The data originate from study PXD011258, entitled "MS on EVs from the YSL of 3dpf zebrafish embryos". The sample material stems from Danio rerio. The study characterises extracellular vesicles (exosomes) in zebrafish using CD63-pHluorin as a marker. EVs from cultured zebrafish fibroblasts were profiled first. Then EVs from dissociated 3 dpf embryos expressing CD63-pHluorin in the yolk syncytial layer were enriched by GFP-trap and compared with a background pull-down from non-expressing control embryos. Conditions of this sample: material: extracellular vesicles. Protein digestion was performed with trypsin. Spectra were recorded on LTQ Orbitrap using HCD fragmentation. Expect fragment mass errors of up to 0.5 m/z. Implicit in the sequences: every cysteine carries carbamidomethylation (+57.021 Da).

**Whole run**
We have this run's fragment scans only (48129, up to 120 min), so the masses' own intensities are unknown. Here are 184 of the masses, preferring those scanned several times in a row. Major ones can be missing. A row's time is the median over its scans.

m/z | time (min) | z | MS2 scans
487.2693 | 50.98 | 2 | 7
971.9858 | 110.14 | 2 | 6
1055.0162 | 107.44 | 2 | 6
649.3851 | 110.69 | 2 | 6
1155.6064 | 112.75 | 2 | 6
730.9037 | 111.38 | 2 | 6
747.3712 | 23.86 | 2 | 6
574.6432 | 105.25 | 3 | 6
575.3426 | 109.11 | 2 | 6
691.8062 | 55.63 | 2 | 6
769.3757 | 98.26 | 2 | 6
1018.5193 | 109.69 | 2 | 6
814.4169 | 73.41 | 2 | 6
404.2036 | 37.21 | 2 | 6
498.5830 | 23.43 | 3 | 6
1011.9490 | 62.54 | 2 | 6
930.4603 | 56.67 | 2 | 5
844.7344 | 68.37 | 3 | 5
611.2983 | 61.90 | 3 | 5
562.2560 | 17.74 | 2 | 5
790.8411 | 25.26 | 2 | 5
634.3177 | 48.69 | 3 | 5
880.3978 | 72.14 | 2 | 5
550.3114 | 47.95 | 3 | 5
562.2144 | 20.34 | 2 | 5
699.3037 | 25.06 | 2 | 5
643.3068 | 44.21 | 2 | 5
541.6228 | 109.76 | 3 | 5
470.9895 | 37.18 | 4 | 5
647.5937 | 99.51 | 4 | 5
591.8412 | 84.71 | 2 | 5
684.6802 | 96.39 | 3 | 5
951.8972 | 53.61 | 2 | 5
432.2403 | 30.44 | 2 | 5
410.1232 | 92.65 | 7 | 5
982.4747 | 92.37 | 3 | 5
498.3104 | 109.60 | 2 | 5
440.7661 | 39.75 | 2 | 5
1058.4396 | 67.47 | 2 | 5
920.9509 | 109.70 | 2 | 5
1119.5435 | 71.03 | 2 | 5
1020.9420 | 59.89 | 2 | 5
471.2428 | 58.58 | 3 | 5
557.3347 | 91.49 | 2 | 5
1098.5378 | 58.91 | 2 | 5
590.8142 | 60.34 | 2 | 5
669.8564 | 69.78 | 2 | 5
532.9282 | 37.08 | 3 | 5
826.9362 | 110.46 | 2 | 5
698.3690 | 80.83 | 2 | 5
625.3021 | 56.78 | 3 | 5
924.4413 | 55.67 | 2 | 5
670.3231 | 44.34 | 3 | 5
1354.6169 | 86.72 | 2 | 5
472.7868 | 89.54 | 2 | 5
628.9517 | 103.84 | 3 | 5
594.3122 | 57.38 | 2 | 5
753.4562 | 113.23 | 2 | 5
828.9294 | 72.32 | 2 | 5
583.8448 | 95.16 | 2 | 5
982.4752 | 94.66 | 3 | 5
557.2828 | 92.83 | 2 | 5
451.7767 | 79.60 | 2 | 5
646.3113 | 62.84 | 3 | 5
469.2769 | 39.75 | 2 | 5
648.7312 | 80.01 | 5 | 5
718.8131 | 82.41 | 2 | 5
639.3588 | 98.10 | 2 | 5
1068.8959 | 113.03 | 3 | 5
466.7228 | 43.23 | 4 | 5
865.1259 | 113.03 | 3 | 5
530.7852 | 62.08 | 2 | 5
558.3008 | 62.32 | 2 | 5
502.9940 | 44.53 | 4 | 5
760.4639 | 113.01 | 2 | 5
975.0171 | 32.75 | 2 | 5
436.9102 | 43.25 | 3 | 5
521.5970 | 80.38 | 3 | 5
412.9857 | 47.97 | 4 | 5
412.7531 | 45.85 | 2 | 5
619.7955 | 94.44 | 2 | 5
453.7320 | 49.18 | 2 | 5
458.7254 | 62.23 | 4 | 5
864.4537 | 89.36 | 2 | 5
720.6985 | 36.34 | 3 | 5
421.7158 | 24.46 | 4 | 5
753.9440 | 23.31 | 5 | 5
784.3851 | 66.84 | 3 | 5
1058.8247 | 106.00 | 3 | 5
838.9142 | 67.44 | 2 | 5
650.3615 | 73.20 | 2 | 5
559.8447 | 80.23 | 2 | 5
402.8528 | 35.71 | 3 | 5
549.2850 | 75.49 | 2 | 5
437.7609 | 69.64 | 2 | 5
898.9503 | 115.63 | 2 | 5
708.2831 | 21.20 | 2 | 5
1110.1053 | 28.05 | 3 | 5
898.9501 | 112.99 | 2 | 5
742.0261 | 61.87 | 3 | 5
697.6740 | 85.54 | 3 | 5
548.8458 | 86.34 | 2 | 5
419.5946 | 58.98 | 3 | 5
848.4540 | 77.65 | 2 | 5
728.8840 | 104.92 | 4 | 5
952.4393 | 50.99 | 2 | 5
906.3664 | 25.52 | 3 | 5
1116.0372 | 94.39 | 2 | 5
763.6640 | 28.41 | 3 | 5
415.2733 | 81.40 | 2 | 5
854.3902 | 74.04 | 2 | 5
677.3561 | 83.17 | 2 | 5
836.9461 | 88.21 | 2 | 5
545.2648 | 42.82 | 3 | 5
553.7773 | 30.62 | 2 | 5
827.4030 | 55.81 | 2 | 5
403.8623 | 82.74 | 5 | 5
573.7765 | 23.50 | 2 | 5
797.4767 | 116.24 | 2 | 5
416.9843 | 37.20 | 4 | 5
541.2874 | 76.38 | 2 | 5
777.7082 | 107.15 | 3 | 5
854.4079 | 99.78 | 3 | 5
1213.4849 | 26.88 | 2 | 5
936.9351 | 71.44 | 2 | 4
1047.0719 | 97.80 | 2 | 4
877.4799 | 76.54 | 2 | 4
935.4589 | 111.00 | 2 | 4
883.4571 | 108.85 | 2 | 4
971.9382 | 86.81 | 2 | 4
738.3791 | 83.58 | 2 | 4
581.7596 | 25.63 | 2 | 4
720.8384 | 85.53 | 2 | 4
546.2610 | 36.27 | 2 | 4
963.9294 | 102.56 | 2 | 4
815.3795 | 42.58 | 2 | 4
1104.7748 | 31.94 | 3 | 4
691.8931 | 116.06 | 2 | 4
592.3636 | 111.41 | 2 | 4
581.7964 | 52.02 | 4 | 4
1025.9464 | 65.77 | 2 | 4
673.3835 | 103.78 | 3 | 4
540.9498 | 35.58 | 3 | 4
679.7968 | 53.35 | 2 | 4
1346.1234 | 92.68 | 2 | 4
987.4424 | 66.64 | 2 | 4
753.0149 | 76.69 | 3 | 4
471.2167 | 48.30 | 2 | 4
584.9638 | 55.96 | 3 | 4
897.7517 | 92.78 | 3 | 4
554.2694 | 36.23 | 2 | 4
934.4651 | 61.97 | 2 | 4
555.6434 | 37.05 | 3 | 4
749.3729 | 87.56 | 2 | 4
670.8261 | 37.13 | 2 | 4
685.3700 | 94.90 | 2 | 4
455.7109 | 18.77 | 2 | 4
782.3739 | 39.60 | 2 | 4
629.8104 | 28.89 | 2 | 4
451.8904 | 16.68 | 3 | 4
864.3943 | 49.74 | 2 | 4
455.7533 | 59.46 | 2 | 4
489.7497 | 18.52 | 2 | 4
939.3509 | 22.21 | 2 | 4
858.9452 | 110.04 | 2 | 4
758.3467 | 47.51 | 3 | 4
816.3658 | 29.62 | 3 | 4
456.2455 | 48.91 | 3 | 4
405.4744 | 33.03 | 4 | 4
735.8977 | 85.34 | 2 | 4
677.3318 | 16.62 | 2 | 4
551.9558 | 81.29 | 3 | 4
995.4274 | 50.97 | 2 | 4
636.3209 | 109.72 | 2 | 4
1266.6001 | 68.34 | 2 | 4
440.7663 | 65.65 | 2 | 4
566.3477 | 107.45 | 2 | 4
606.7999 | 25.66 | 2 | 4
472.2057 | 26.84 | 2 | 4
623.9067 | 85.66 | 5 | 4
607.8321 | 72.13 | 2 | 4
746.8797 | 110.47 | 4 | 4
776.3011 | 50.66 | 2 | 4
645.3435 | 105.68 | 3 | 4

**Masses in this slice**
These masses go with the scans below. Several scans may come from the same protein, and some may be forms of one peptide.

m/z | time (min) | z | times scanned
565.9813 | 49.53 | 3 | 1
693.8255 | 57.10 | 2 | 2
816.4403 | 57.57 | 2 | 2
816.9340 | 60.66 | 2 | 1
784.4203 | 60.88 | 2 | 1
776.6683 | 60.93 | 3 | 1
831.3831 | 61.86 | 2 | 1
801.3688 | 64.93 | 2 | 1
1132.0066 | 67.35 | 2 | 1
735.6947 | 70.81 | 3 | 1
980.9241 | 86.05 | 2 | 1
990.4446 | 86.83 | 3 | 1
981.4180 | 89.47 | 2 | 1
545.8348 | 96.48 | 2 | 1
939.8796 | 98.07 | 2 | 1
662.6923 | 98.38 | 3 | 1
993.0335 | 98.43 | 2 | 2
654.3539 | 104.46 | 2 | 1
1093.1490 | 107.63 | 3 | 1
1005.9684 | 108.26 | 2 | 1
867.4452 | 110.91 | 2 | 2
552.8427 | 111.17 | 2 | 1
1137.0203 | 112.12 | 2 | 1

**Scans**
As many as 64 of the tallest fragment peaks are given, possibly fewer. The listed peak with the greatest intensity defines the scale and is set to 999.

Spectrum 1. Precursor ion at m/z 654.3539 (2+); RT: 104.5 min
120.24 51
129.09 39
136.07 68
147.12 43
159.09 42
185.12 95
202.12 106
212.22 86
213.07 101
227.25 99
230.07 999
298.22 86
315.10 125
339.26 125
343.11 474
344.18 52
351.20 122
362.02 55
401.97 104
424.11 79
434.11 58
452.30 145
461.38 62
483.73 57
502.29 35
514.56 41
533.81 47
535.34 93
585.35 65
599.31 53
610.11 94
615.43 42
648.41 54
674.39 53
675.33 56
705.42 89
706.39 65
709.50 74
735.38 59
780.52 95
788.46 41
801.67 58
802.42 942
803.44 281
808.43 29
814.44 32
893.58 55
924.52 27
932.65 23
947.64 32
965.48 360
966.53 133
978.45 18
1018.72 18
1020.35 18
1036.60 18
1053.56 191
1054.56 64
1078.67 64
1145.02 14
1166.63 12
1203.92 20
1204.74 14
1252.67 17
Peptide: DNIYPGIAIFGK
Certainty: 0.99
Peaks accounted for: y1-H2O = 129.09 | Imm-Y = 136.07 | y1 = 147.12 | a2 = 202.12 | b2-NH3 = 213.07 | b2 = 230.07 | a3 = 315.10 | b3 = 343.11 | y3 = 351.20 | y8^2+ = 401.97 | y5 = 535.34 | b5-H2O = 585.35 | y6 = 648.41 | y7 = 705.42 | y8 = 802.42 | y8 isotope = 803.44 | y9 = 965.48 | y9 isotope = 966.53 | y10 = 1078.67

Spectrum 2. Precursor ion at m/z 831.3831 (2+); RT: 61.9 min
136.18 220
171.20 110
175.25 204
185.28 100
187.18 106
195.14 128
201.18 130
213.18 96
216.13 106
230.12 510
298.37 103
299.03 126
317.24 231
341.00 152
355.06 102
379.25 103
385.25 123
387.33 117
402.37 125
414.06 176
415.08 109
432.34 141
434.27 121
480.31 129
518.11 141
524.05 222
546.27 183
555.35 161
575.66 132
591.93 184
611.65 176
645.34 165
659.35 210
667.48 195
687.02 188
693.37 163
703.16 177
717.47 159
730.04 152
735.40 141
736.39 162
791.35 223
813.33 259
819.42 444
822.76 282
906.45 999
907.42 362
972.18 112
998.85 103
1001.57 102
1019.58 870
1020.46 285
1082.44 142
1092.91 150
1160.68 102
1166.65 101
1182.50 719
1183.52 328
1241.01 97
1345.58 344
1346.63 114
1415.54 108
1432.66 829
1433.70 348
Peptide: TQSYYLSCLNEQR
Certainty: 0.99
Peaks accounted for: Imm-Y = 136.18 | y1 = 175.25 | b2-NH3 = 213.18 | b2 = 230.12 | b3 = 317.24 | y3 = 432.34 | b4 = 480.31 | y4 = 546.27 | y9^2+ = 591.93 | y5 = 659.35 | y6 = 819.42 | y7 = 906.45 | y7 isotope = 907.42 | y8 = 1019.58 | y8 isotope = 1020.46 | y9 = 1182.50 | y9 isotope = 1183.52 | y10 = 1345.58 | y10 isotope = 1346.63 | y11 = 1432.66 | y11 isotope = 1433.70

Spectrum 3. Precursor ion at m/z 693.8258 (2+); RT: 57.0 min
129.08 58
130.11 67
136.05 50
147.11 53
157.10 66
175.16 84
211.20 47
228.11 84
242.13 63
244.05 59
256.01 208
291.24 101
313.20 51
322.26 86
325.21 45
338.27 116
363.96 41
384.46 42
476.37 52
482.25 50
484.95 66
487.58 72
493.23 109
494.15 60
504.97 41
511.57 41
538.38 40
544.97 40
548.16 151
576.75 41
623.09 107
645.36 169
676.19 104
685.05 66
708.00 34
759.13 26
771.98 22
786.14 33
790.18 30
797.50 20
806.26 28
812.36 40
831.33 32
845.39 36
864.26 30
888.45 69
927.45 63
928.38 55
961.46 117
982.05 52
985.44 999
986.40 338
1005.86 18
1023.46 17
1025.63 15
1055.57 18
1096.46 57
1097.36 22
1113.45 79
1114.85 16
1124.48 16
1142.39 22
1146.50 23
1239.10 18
Peptide: SSVQPGWYYSGR
Certainty: 0.99
Peaks accounted for: Imm-Y = 136.05 | a2 = 147.11 | y1 or b2 = 175.16 | y8^2+ = 493.23 | b6-H2O = 538.38 | y5 = 645.36 | prec-H2O^2+ = 685.05 | y6 = 831.33 | y8 = 985.44 | y8 isotope = 986.40 | y9-NH3 = 1096.46 | y9-NH3 isotope = 1097.36 | y9 = 1113.45

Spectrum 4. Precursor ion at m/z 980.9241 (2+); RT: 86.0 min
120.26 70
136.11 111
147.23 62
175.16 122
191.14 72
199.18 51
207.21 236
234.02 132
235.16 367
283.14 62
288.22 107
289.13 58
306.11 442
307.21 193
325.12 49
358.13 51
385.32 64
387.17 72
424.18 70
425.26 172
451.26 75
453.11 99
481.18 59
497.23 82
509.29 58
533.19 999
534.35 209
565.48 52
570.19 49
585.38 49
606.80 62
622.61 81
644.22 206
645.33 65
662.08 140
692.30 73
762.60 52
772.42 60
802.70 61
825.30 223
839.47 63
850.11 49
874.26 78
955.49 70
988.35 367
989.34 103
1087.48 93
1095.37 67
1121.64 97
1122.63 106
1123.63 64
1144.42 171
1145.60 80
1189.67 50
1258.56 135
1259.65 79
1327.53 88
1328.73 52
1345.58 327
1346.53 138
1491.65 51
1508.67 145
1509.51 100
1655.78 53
Peptide: SFAFYSNGVYYEPECK
Certainty: 0.99
Peaks accounted for: Imm-F = 120.26 | Imm-Y = 136.11 | y1 = 147.23 | a2 = 207.21 | b2 = 235.16 | b3-H2O = 288.22 | b3 = 306.11 | a4 = 425.26 | b4 = 453.11 | y4 = 533.19 | y4 isotope = 534.35 | y5-H2O = 644.22 | y5 = 662.08 | y6 = 825.30 | b8 = 874.26 | b9-H2O = 955.49 | y7 = 988.35 | y7 isotope = 989.34 | y8 = 1087.48 | y9 = 1144.42 | y9 isotope = 1145.60 | y10 = 1258.56 | y10 isotope = 1259.65 | y11-H2O = 1327.53 | y11-H2O isotope = 1328.73 | y11 = 1345.58 | y11 isotope = 1346.53 | y12-NH3 = 1491.65 | y12 = 1508.67 | y12 isotope = 1509.51 | y13 = 1655.78

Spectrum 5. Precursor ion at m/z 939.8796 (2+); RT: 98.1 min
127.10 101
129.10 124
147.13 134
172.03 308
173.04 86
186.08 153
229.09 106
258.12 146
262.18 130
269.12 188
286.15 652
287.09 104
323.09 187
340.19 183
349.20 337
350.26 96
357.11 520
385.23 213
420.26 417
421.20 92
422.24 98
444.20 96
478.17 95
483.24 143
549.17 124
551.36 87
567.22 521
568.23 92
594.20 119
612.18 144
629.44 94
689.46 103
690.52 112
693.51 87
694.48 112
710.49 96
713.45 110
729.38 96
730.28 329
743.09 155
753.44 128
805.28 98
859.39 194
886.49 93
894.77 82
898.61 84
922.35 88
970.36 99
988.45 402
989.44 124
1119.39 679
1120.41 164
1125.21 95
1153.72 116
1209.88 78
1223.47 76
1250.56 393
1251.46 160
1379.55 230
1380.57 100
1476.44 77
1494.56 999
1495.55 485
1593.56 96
Peptide: GNNVDEMMEEYFASDK
Certainty: 0.99
Peaks accounted for: y1-H2O = 129.10 | y1 = 147.13 | b2 = 172.03 | a3 = 258.12 | y2 = 262.18 | b3-NH3 = 269.12 | b3 = 286.15 | y3 = 349.20 | y3 isotope = 350.26 | a4 = 357.11 | b4 = 385.23 | y4 = 420.26 | y4 isotope = 421.20 | b5-NH3 = 483.24 | y9-H2O^2+ = 551.36 | y5 = 567.22 | y5 isotope = 568.23 | b6-NH3 = 612.18 | y11^2+ = 690.52 | y6 = 730.28 | y7 = 859.39 | y8 = 988.45 | y8 isotope = 989.44 | y9 = 1119.39 | y9 isotope = 1120.41 | y10 = 1250.56 | y10 isotope = 1251.46 | y11 = 1379.55 | y11 isotope = 1380.57 | y12-H2O = 1476.44 | y12 = 1494.56 | y12 isotope = 1495.55 | y13 = 1593.56

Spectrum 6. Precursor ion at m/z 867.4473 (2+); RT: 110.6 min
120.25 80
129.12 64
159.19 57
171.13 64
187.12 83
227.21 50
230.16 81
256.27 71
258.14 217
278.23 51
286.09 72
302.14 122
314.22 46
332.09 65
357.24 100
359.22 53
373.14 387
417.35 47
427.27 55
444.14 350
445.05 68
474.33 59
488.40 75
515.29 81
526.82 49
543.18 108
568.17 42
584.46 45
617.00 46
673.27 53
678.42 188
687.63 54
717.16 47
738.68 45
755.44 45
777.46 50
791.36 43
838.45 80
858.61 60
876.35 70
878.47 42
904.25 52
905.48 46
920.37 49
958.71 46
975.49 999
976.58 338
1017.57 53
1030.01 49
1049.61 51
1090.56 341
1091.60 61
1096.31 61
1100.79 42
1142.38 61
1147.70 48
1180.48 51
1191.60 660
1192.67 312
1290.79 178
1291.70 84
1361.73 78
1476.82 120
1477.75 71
Peptide: AWDAVTDPTVGFLVSR
Certainty: 0.99
Peaks accounted for: Imm-W = 159.19 | a2 = 230.16 | b2 = 258.14 | b3 = 373.14 | b4 = 444.14 | b4 isotope = 445.05 | y4 = 474.33 | y9^2+ = 488.40 | a5 = 515.29 | b5 = 543.18 | y6 = 678.42 | y7 = 777.46 | b8-H2O = 838.45 | prec-H2O^2+ = 858.61 | y8 = 878.47 | y9 = 975.49 | y9 isotope = 976.58 | y10 = 1090.56 | y10 isotope = 1091.60 | y11 = 1191.60 | y11 isotope = 1192.67 | y12 = 1290.79 | y12 isotope = 1291.70 | y13 = 1361.73 | y14 = 1476.82 | y14 isotope = 1477.75

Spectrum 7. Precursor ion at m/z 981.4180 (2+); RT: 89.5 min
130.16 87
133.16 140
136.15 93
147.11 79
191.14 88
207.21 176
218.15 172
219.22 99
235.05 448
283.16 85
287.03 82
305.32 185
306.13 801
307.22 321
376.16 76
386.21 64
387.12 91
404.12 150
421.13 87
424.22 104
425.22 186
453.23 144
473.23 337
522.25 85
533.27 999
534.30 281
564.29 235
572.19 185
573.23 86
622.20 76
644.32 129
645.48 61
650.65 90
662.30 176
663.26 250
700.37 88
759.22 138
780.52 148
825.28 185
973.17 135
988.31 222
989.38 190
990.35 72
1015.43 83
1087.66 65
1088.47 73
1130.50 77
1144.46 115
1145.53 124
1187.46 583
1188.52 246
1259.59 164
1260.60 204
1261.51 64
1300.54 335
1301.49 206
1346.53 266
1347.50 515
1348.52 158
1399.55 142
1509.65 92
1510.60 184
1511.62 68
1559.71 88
Relative to scan 4, the neutral mass is about 0.99 Da heavier. Recurring here: that scan's b4, y1, y4, y5, y6, y7, y8 and y9.
Peptide: SFAFYSN[Deamidated]GVYYEPECK
Certainty: 0.75
Peaks accounted for: y1-NH3 = 130.16 | Imm-Y = 136.15 | y1 = 147.11 | a2 = 207.21 | b2 = 235.05 | b3 = 306.13 | a4 = 425.22 | b4 = 453.23 | y4 = 533.27 | y4 isotope = 534.30 | y5-H2O = 644.32 | y5-H2O isotope = 645.48 | y5 = 662.30 | y6 = 825.28 | y7 = 988.31 | y8 = 1087.66 | y9 = 1144.46 | y10 = 1259.59 | b11 = 1300.54 | b11 isotope = 1301.49 | y11 = 1346.53 | y12 = 1509.65

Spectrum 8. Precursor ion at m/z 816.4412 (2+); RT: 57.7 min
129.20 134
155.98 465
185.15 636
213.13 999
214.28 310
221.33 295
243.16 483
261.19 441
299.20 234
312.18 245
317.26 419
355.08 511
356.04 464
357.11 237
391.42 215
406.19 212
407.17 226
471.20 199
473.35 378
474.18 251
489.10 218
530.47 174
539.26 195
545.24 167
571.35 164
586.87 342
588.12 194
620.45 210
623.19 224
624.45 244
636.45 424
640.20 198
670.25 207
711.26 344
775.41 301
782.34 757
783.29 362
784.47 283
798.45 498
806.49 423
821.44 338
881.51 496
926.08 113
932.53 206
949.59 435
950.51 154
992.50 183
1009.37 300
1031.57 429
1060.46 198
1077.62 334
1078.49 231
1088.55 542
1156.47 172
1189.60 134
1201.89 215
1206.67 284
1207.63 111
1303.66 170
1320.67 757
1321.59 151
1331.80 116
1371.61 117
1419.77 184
Peptide: VLVNEQQNAYGVAVK
Certainty: 0.99
Peaks accounted for: y1-H2O = 129.20 | a2 = 185.15 | b2 = 213.13 | y3-H2O = 299.20 | b3 = 312.18 | y3 = 317.26 | y5 = 473.35 | y10^2+ = 539.26 | y6 = 636.45 | y8 = 821.44 | y9-NH3 = 932.53 | y9 = 949.59 | y9 isotope = 950.51 | y10 = 1077.62 | y10 isotope = 1078.49 | y11-NH3 = 1189.60 | y11 = 1206.67 | y11 isotope = 1207.63 | y12-NH3 = 1303.66 | y12 = 1320.67 | y12 isotope = 1321.59 | y13 = 1419.77

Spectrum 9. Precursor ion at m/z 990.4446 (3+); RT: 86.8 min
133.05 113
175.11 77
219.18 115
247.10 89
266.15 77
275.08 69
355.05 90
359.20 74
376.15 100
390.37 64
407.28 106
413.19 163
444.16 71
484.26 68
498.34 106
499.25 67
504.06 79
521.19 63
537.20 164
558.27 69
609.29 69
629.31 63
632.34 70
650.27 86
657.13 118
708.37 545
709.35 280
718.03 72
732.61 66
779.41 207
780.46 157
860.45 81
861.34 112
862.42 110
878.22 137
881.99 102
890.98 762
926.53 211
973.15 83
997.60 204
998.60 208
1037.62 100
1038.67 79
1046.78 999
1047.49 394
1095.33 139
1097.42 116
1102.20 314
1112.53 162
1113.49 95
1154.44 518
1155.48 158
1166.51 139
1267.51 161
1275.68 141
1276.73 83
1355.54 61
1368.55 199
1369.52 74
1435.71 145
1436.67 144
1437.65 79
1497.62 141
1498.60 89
Peptide: FVCNTQQPGCENVCYDAFAPLSHVR
Certainty: 0.99
Peaks accounted for: y1 = 175.11 | a2 = 219.18 | b2 = 247.10 | y7^2+ = 390.37 | b3 = 407.28 | y4 = 498.34 | b4 = 521.19 | y6 = 708.37 | y6 isotope = 709.35 | y7 = 779.41 | b7-H2O = 860.45 | b7-NH3 = 861.34 | y8 = 926.53 | y9 = 997.60 | y18-H2O^2+ = 1037.62 | y18^2+ = 1046.78 | y10 = 1112.53 | y10 isotope = 1113.49 | y11 = 1275.68 | y11 isotope = 1276.73 | y12 = 1435.71 | y12 isotope = 1436.67

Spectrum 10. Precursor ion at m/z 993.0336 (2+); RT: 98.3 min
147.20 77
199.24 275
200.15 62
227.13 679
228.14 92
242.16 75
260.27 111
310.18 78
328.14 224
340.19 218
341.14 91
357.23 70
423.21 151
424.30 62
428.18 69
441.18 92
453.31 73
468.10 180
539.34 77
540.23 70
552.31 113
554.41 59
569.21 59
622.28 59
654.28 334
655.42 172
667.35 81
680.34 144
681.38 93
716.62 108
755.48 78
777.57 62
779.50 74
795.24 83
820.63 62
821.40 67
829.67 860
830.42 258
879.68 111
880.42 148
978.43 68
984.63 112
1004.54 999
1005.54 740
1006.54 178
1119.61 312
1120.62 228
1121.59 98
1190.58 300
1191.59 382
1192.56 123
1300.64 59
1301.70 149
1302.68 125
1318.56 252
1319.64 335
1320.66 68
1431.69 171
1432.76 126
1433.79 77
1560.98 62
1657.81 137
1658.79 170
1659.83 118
Peptide: LLTPEIQADPQVQEYLK
Certainty: 0.99
Peaks accounted for: y1 = 147.20 | a2 = 199.24 | b2 = 227.13 | y2-H2O = 242.16 | y2 = 260.27 | b3-H2O = 310.18 | b3 = 328.14 | y3 = 423.21 | y4 = 552.31 | b5 = 554.41 | b6 = 667.35 | y5 = 680.34 | y12^2+ = 716.62 | b7-H2O = 777.57 | y6 = 779.50 | y14-H2O^2+ = 820.63 | y14^2+ = 829.67 | y15^2+ = 880.42 | y8 = 1004.54 | y8 isotope = 1005.54 | y9 = 1119.61 | y9 isotope = 1120.62 | y10 = 1190.58 | y11-H2O = 1300.64 | y11-NH3 = 1301.70 | y11-NH3 isotope = 1302.68 | y11 = 1318.56 | y12 = 1431.69 | y12 isotope = 1432.76 | y14 = 1657.81 | y14 isotope = 1658.79

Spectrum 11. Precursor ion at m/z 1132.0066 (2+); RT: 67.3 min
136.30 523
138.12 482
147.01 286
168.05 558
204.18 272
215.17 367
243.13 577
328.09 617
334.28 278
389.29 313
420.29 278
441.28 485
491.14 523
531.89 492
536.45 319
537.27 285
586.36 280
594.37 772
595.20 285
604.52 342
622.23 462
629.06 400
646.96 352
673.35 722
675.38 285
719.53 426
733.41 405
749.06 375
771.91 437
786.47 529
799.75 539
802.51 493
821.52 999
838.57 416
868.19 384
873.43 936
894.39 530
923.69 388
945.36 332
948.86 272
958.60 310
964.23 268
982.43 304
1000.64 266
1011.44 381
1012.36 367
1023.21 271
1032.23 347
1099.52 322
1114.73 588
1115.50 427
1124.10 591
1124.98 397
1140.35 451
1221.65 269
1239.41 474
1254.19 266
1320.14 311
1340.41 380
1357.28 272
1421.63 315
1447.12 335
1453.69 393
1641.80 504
Peptide: IEESYSTNTDSYAEHFIEK
Certainty: 0.99
Peaks accounted for: y1 = 147.01 | a2 = 215.17 | b2 = 243.13 | y3 = 389.29 | b4-H2O = 441.28 | b5 = 622.23 | y5 = 673.35 | y6 = 802.51 | y14^2+ = 821.52 | y7 = 873.43 | y17^2+ = 1011.44 | b10 = 1140.35 | y10-NH3 = 1221.65 | y12 = 1453.69 | y14 = 1641.80

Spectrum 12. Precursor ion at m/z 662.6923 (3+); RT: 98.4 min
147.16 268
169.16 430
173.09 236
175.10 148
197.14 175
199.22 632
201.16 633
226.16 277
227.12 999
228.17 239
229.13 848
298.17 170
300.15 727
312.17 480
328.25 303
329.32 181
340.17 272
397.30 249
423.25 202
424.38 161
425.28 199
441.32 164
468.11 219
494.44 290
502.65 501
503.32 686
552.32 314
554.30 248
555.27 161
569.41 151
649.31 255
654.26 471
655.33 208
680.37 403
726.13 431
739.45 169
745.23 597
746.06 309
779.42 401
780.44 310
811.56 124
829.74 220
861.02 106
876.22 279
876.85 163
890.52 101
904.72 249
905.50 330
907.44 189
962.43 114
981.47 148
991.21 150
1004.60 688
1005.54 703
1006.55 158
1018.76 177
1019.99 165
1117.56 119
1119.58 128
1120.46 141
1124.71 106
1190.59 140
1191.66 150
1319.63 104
Peptide: LLTPEIQADPQVQEYLK selected as M+1
Certainty: 0.99
Peaks accounted for: y1 = 147.16 | a2 = 199.22 | b2 = 227.12 | a3 = 300.15 | b3 = 328.25 | a4 = 397.30 | y3 = 423.25 | b4 = 425.28 | y8^2+ = 502.65 | y4 = 552.32 | b5 = 554.30 | b6-H2O = 649.31 | y5 = 680.37 | y6 = 779.42 | y14^2+ = 829.74 | y7-NH3 = 890.52 | y7 = 907.44 | b9 = 981.47 | y8 = 1004.60 | y9 = 1119.58 | y10 = 1190.59

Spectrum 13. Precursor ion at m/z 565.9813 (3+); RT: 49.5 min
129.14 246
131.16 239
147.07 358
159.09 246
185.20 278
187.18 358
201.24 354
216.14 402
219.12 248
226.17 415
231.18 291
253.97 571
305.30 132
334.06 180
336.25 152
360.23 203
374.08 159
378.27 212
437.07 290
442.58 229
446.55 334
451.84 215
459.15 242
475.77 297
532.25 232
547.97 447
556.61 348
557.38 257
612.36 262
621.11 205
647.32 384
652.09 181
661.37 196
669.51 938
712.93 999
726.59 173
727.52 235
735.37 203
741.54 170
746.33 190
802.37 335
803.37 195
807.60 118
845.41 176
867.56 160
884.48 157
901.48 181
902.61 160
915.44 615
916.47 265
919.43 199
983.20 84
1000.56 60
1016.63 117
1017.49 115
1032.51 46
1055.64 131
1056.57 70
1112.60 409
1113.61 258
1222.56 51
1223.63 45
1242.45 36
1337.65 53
Peptide: GTISPQGPLVVDQEKK
Certainty: 0.99
Peaks accounted for: a2 = 131.16 | y1 = 147.07 | b2 = 159.09 | y12^3+ = 446.55 | b10^2+ or y13^3+ = 475.77 | y4 = 532.25 | y10-H2O^2+ = 547.97 | y10^2+ = 556.61 | y11^2+ = 621.11 | y5 = 647.32 | y12^2+ = 669.51 | y13^2+ = 712.93 | y6 = 746.33 | y7 = 845.41 | b11-NH3 = 1032.51 | y9 = 1055.64 | y9 isotope = 1056.57 | y10 = 1112.60 | y10 isotope = 1113.61 | y11-H2O = 1222.56 | y12 = 1337.65

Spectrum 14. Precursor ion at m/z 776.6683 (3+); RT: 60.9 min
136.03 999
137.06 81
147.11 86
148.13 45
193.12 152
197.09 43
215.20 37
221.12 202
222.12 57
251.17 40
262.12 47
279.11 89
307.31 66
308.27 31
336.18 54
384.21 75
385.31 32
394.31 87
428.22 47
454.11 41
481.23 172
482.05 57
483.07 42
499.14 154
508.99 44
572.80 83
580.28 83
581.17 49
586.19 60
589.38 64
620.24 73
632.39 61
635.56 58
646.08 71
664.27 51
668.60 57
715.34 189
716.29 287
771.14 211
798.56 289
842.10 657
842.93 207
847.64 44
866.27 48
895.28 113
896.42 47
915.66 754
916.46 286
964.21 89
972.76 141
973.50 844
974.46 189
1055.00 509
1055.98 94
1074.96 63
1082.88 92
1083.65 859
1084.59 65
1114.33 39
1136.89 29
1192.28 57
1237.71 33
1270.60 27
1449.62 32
Peptide: YGYDFSSCRPTVEGEVSSCK
Certainty: 0.99
Peaks accounted for: Imm-Y = 136.03 | y1 = 147.11 | a2 = 193.12 | b2 = 221.12 | b3 = 384.21 | y3 = 394.31 | y4 = 481.23 | y4 isotope = 482.05 | b4 = 499.14 | y5 = 580.28 | b6-H2O = 715.34 | b6-NH3 or y19-H2O^3+ = 716.29 | y14^2+ = 798.56 | y15^2+ = 842.10 | y8 = 895.28 | y8 isotope = 896.42 | y16^2+ = 915.66 | y17^2+ = 972.76

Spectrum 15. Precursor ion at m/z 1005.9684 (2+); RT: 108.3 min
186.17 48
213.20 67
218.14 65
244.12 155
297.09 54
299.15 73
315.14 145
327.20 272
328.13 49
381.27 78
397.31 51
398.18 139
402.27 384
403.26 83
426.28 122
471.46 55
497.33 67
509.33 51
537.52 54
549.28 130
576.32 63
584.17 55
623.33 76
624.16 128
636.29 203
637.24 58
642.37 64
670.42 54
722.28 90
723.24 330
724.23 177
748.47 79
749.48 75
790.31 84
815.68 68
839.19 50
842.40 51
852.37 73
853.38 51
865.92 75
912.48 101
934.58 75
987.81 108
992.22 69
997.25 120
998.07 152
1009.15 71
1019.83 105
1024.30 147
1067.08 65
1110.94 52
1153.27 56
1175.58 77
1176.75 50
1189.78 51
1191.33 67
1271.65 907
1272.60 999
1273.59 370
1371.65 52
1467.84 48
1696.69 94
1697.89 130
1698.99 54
Peptide: QDAPDNVPMMYLSFPSAK
Certainty: 0.99
Peaks accounted for: y2 = 218.14 | b2 = 244.12 | b3-H2O = 297.09 | b3 = 315.14 | y4 = 402.27 | y4 isotope = 403.26 | b5-H2O = 509.33 | y5 = 549.28 | b6-H2O = 623.33 | b6-NH3 = 624.16 | y6 = 636.29 | y6 isotope = 637.24 | b7-H2O = 722.28 | b7-NH3 = 723.24 | b7-NH3 isotope = 724.23 | y8 = 912.48 | prec-H2O^2+ = 997.25 | y11 = 1271.65 | y13-NH3 = 1467.84 | y15 = 1696.69

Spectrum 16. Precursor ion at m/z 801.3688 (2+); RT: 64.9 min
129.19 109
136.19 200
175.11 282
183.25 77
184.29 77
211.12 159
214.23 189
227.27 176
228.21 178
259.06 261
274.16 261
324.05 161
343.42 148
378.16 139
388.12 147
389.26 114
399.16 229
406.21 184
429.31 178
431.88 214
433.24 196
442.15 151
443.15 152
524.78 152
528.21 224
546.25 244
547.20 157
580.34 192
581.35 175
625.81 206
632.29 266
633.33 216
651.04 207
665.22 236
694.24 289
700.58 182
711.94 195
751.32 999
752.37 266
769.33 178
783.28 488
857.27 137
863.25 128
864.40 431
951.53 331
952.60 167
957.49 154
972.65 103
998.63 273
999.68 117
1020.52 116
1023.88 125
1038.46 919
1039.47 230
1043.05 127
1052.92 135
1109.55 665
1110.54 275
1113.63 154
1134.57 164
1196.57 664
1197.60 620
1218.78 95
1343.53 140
Peptide: unassigned

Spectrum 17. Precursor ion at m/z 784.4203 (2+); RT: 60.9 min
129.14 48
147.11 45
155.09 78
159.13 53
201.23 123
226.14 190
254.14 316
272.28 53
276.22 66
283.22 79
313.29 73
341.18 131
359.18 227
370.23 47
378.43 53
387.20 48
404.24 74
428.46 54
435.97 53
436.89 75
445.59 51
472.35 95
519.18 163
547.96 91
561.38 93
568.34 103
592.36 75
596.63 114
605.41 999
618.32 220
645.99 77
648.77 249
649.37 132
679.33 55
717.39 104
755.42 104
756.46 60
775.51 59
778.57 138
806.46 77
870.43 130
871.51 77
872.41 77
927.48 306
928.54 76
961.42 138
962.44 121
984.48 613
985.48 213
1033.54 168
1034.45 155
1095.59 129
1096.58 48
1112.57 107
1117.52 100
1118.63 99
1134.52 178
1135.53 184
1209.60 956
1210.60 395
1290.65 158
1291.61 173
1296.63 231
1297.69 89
Relative to scan 13, this peptide measures about 128.10 Da lighter. The peaks in common include scan 13's b2 and y1. Shifted by that mass: that scan's y4 to 404.24 (y3 here), y5 to 519.18 (y4 here), y6 to 618.32 (y5 here), y7 to 717.39 (y6 here), y9 to 927.48 (y8 here).
Peptide: GTISPQGPLVVDQEK
Certainty: 0.99
Peaks accounted for: y1-H2O = 129.14 | y1 = 147.11 | b2 = 159.13 | b3-H2O = 254.14 | b3 = 272.28 | y2 = 276.22 | b4-H2O = 341.18 | b4 = 359.18 | y3-NH3 = 387.20 | y3 = 404.24 | y4 = 519.18 | y10-H2O^2+ = 547.96 | y11^2+ = 605.41 | y5 = 618.32 | y12^2+ = 648.77 | y6 = 717.39 | prec-H2O^2+ = 775.51 | y8 = 927.48 | y8 isotope = 928.54 | y9 = 984.48 | y9 isotope = 985.48 | y10-NH3 = 1095.59 | y10-NH3 isotope = 1096.58 | y10 = 1112.57 | y11 = 1209.60 | y11 isotope = 1210.60 | y12 = 1296.63 | y12 isotope = 1297.69

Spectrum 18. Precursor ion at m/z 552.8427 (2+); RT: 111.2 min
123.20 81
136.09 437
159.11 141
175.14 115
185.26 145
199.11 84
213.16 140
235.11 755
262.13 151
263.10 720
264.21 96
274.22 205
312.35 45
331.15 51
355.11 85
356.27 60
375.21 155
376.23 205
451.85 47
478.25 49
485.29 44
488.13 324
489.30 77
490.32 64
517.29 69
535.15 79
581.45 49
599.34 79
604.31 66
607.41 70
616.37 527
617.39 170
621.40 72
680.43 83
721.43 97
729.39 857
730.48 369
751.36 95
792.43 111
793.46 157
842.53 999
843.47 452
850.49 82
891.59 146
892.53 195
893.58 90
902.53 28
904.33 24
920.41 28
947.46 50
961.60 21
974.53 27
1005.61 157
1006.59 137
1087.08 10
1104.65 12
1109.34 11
Peptide: VYILQLLSR
Certainty: 0.99
Peaks accounted for: Imm-Y = 136.09 | y1 = 175.14 | a2 = 235.11 | y2 = 262.13 | b2 = 263.10 | y3 = 375.21 | b3 = 376.23 | y4 = 488.13 | b4 = 489.30 | y5 = 616.37 | b5 = 617.39 | y6 = 729.39 | y7 = 842.53 | a8 = 902.53 | y8 = 1005.61

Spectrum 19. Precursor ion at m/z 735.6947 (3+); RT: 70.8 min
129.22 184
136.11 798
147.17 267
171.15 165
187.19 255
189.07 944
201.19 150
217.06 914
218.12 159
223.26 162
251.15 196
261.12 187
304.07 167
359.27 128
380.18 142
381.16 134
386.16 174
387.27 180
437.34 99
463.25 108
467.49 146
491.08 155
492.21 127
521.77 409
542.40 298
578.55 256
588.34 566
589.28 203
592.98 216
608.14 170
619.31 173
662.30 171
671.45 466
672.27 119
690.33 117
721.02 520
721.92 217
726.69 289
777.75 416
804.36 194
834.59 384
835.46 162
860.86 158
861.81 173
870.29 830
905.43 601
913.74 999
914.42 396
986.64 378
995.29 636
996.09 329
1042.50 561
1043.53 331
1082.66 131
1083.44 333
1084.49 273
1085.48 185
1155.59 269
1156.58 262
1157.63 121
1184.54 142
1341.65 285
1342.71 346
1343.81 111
Peptide: SEYSANLVSVIHTSEPTEGGK
Certainty: 0.99
Peaks accounted for: Imm-Y = 136.11 | y1 = 147.17 | a2 = 189.07 | b2 = 217.06 | y3 = 261.12 | y7^2+ = 359.27 | b3 = 380.18 | y11^3+ = 386.16 | y10^2+ = 521.77 | y11^2+ = 578.55 | y6 = 588.34 | y6 isotope = 589.28 | y13-H2O^2+ = 662.30 | y13^2+ = 671.45 | y14^2+ = 721.02 | y15^2+ = 777.75 | y8 = 804.36 | y16^2+ = 834.59 | y17^2+ = 870.29 | y9 = 905.43 | y18^2+ = 913.74 | y19^2+ = 995.29 | y10 = 1042.50 | y10 isotope = 1043.53 | y11 = 1155.59 | y13 = 1341.65

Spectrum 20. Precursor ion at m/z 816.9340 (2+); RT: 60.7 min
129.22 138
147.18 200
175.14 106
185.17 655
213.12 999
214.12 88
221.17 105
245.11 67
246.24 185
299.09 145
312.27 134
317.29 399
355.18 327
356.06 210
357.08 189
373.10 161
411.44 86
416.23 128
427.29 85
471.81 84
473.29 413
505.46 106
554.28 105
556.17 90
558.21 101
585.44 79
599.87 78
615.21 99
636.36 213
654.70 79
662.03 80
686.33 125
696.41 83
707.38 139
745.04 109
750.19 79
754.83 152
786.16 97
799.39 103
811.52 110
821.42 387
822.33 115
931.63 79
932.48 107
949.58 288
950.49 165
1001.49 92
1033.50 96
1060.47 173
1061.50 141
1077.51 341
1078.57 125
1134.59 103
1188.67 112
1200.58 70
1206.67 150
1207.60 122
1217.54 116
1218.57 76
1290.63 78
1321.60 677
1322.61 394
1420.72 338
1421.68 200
Peptide: VLVDEQQNAYGVAVK
Certainty: 0.99
Peaks accounted for: y1 = 147.18 | a2 = 185.17 | b2 = 213.12 | y2 = 246.24 | b3 = 312.27 | y3 = 317.29 | y8^2+ = 411.44 | y4 = 416.23 | b4 = 427.29 | y5 = 473.29 | b5 = 556.17 | y6 = 636.36 | y7 = 707.38 | y8 = 821.42 | y8 isotope = 822.33 | y9-H2O = 931.63 | y9-NH3 = 932.48 | y9 = 949.58 | y9 isotope = 950.49 | y10 = 1077.51 | y10 isotope = 1078.57 | y11-H2O = 1188.67 | b11-NH3 = 1200.58 | y11 = 1206.67 | y11 isotope = 1207.60 | b11 = 1217.54 | b11 isotope = 1218.57 | y12 = 1321.60 | y12 isotope = 1322.61 | y13 = 1420.72 | y13 isotope = 1421.68

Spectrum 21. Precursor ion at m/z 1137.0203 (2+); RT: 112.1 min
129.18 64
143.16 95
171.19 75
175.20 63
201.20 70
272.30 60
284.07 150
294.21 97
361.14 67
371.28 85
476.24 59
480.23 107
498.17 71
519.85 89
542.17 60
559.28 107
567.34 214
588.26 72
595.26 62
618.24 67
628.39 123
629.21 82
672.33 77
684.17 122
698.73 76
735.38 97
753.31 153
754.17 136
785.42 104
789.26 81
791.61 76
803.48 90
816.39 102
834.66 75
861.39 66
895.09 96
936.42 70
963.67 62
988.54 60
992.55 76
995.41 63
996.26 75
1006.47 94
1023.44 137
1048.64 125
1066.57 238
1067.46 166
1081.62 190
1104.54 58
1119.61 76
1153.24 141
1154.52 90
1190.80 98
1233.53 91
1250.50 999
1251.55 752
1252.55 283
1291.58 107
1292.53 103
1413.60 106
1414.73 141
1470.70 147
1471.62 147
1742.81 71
Peptide: AVLSCGSQGYPSPTDWSWFK
Certainty: 0.99
Peaks accounted for: y1-H2O = 129.18 | a2 = 143.16 | b2 = 171.19 | b3 = 284.07 | y2 = 294.21 | b4 = 371.28 | y3 = 480.23 | y4 = 567.34 | b6 = 588.26 | y5-H2O = 735.38 | y5 = 753.31 | b8-H2O = 785.42 | b8 = 803.48 | b10-NH3 = 1006.47 | b10 = 1023.44 | y8 = 1066.57 | y8 isotope = 1067.46 | y9 = 1153.24 | y10-NH3 = 1233.53 | y10 = 1250.50 | y10 isotope = 1251.55 | y11 = 1413.60 | y12 = 1470.70 | y12 isotope = 1471.62 | y15 = 1742.81

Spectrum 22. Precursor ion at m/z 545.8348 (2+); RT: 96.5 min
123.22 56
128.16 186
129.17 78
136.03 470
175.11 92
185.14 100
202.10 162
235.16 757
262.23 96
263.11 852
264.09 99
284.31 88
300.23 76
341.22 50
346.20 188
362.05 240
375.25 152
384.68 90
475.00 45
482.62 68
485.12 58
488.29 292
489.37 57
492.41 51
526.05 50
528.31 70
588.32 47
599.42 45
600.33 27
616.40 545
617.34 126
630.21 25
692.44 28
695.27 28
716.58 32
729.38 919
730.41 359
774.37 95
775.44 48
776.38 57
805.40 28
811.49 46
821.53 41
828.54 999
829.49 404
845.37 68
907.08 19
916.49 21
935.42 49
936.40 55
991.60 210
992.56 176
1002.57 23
Peptide: VYVLQLISR
Certainty: 0.99
Peaks accounted for: Imm-Y = 136.03 | y1 = 175.11 | a2 = 235.16 | y2 = 262.23 | b2 = 263.11 | b3 = 362.05 | y3 = 375.25 | y4 = 488.29 | y4 isotope = 489.37 | y5-NH3 = 599.42 | y5 = 616.40 | y5 isotope = 617.34 | b6 = 716.58 | y6 = 729.38 | y6 isotope = 730.41 | y7 = 828.54 | b8 = 916.49 | y8 = 991.60

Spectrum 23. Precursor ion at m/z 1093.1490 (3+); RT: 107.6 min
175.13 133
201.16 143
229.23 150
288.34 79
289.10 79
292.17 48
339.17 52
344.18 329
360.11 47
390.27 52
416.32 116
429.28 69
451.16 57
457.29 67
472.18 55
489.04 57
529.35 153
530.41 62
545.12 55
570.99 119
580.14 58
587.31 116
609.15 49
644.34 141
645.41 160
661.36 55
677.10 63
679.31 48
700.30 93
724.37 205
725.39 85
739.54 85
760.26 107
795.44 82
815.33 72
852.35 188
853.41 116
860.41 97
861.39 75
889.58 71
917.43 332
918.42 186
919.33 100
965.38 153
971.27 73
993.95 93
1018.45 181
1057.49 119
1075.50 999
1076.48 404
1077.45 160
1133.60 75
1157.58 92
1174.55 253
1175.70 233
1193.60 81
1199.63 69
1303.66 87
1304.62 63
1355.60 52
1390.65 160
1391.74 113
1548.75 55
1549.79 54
Peptide: DLDINEDMGFYQCQGTSEVGTGTDDIQLR
Certainty: 0.99
Peaks accounted for: y1 = 175.13 | a2 = 201.16 | b2 or b4^2+ = 229.23 | y2 = 288.34 | b3 = 344.18 | y3 = 416.32 | a4 = 429.28 | b4 = 457.29 | y4 = 529.35 | y4 isotope = 530.41 | y5 = 644.34 | b6 = 700.30 | b7 = 815.33 | y7 = 860.41 | y8 = 917.43 | y8 isotope = 918.42 | y9 = 1018.45 | y10-H2O = 1057.49 | y10 = 1075.50 | y10 isotope = 1076.48 | y11-NH3 or y21-H2O^2+ = 1157.58 | y11 = 1174.55 | y11 isotope = 1175.70 | y12 = 1303.66 | y12 isotope = 1304.62 | y13 = 1390.65 | y13 isotope = 1391.74 | y15 = 1548.75 | y15 isotope = 1549.79

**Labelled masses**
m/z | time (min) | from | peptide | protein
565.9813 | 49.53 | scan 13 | GTISPQGPLVVDQEKK | retsatl
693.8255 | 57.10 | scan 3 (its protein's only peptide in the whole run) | SSVQPGWYYSGR | hhatlb (rests on one peptide)
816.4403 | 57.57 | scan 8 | VLVNEQQNAYGVAVK | retsatl
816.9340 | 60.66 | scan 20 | VLVDEQQNAYGVAVK | retsatl (or a close relative)
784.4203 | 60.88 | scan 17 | GTISPQGPLVVDQEK | retsatl
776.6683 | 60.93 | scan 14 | YGYDFSSCRPTVEGEVSSCK | slc12a2
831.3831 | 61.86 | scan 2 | TQSYYLSCLNEQR | ece2b
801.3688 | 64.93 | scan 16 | unassigned | -
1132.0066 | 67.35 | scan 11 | IEESYSTNTDSYAEHFIEK | bsg
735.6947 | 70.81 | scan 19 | SEYSANLVSVIHTSEPTEGGK | si:dkeyp-104h9.5
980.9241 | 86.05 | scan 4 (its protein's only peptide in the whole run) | SFAFYSNGVYYEPECK | wu:fi12h07 (rests on one peptide)
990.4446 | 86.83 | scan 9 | FVCNTQQPGCENVCYDAFAPLSHVR | gjc1
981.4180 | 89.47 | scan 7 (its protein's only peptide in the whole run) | SFAFYSN[Deamidated]GVYYEPECK (uncertain) | wu:fi12h07, if the peptide is right (rests on one peptide)
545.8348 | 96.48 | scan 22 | VYVLQLISR | a variant or close relative of gjc1
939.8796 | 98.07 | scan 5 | GNNVDEMMEEYFASDK | retsatl
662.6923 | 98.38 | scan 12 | LLTPEIQADPQVQEYLK selected as M+1 | retsatl
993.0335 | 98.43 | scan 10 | LLTPEIQADPQVQEYLK | retsatl
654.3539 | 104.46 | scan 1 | DNIYPGIAIFGK | slc12a2
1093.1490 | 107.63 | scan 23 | DLDINEDMGFYQCQGTSEVGTGTDDIQLR | bsg
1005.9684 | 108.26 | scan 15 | QDAPDNVPMMYLSFPSAK | retsatl
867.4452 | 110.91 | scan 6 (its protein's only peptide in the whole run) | AWDAVTDPTVGFLVSR | mfsd2aa (or a close relative) (rests on one peptide)
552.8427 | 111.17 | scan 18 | VYILQLLSR | gjc1
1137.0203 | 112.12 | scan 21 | AVLSCGSQGYPSPTDWSWFK | bsg

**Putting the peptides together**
- Scans 1 and 14: 2 peptides of Solute carrier family 12 member 2 (slc12a2, A0A0G2KTI4). These scans cover residues 489-508 and 557-568 of its 1136 residues.
- Scans 5, 8, 10, 12, 13, 15, 17 and 20: 7 peptides of Inactive all-trans-retinol 13,14-reductase (retsatl, B0S6C5). These scans cover residues 32-47, 317-331, 357-373 and 407-440 of its 604 residues. 1 of the peptides could also come from a close relative.
- Scans 9, 18 and 22: 3 peptides of Gap junction gamma-1 protein (gjc1, Q92052) or of its close relatives.
- Scans 11, 21 and 23: 3 peptides of Basigin (bsg, A0A0R4ICR8). These scans cover residues 181-199, 245-264 and 297-325 of its 392 residues.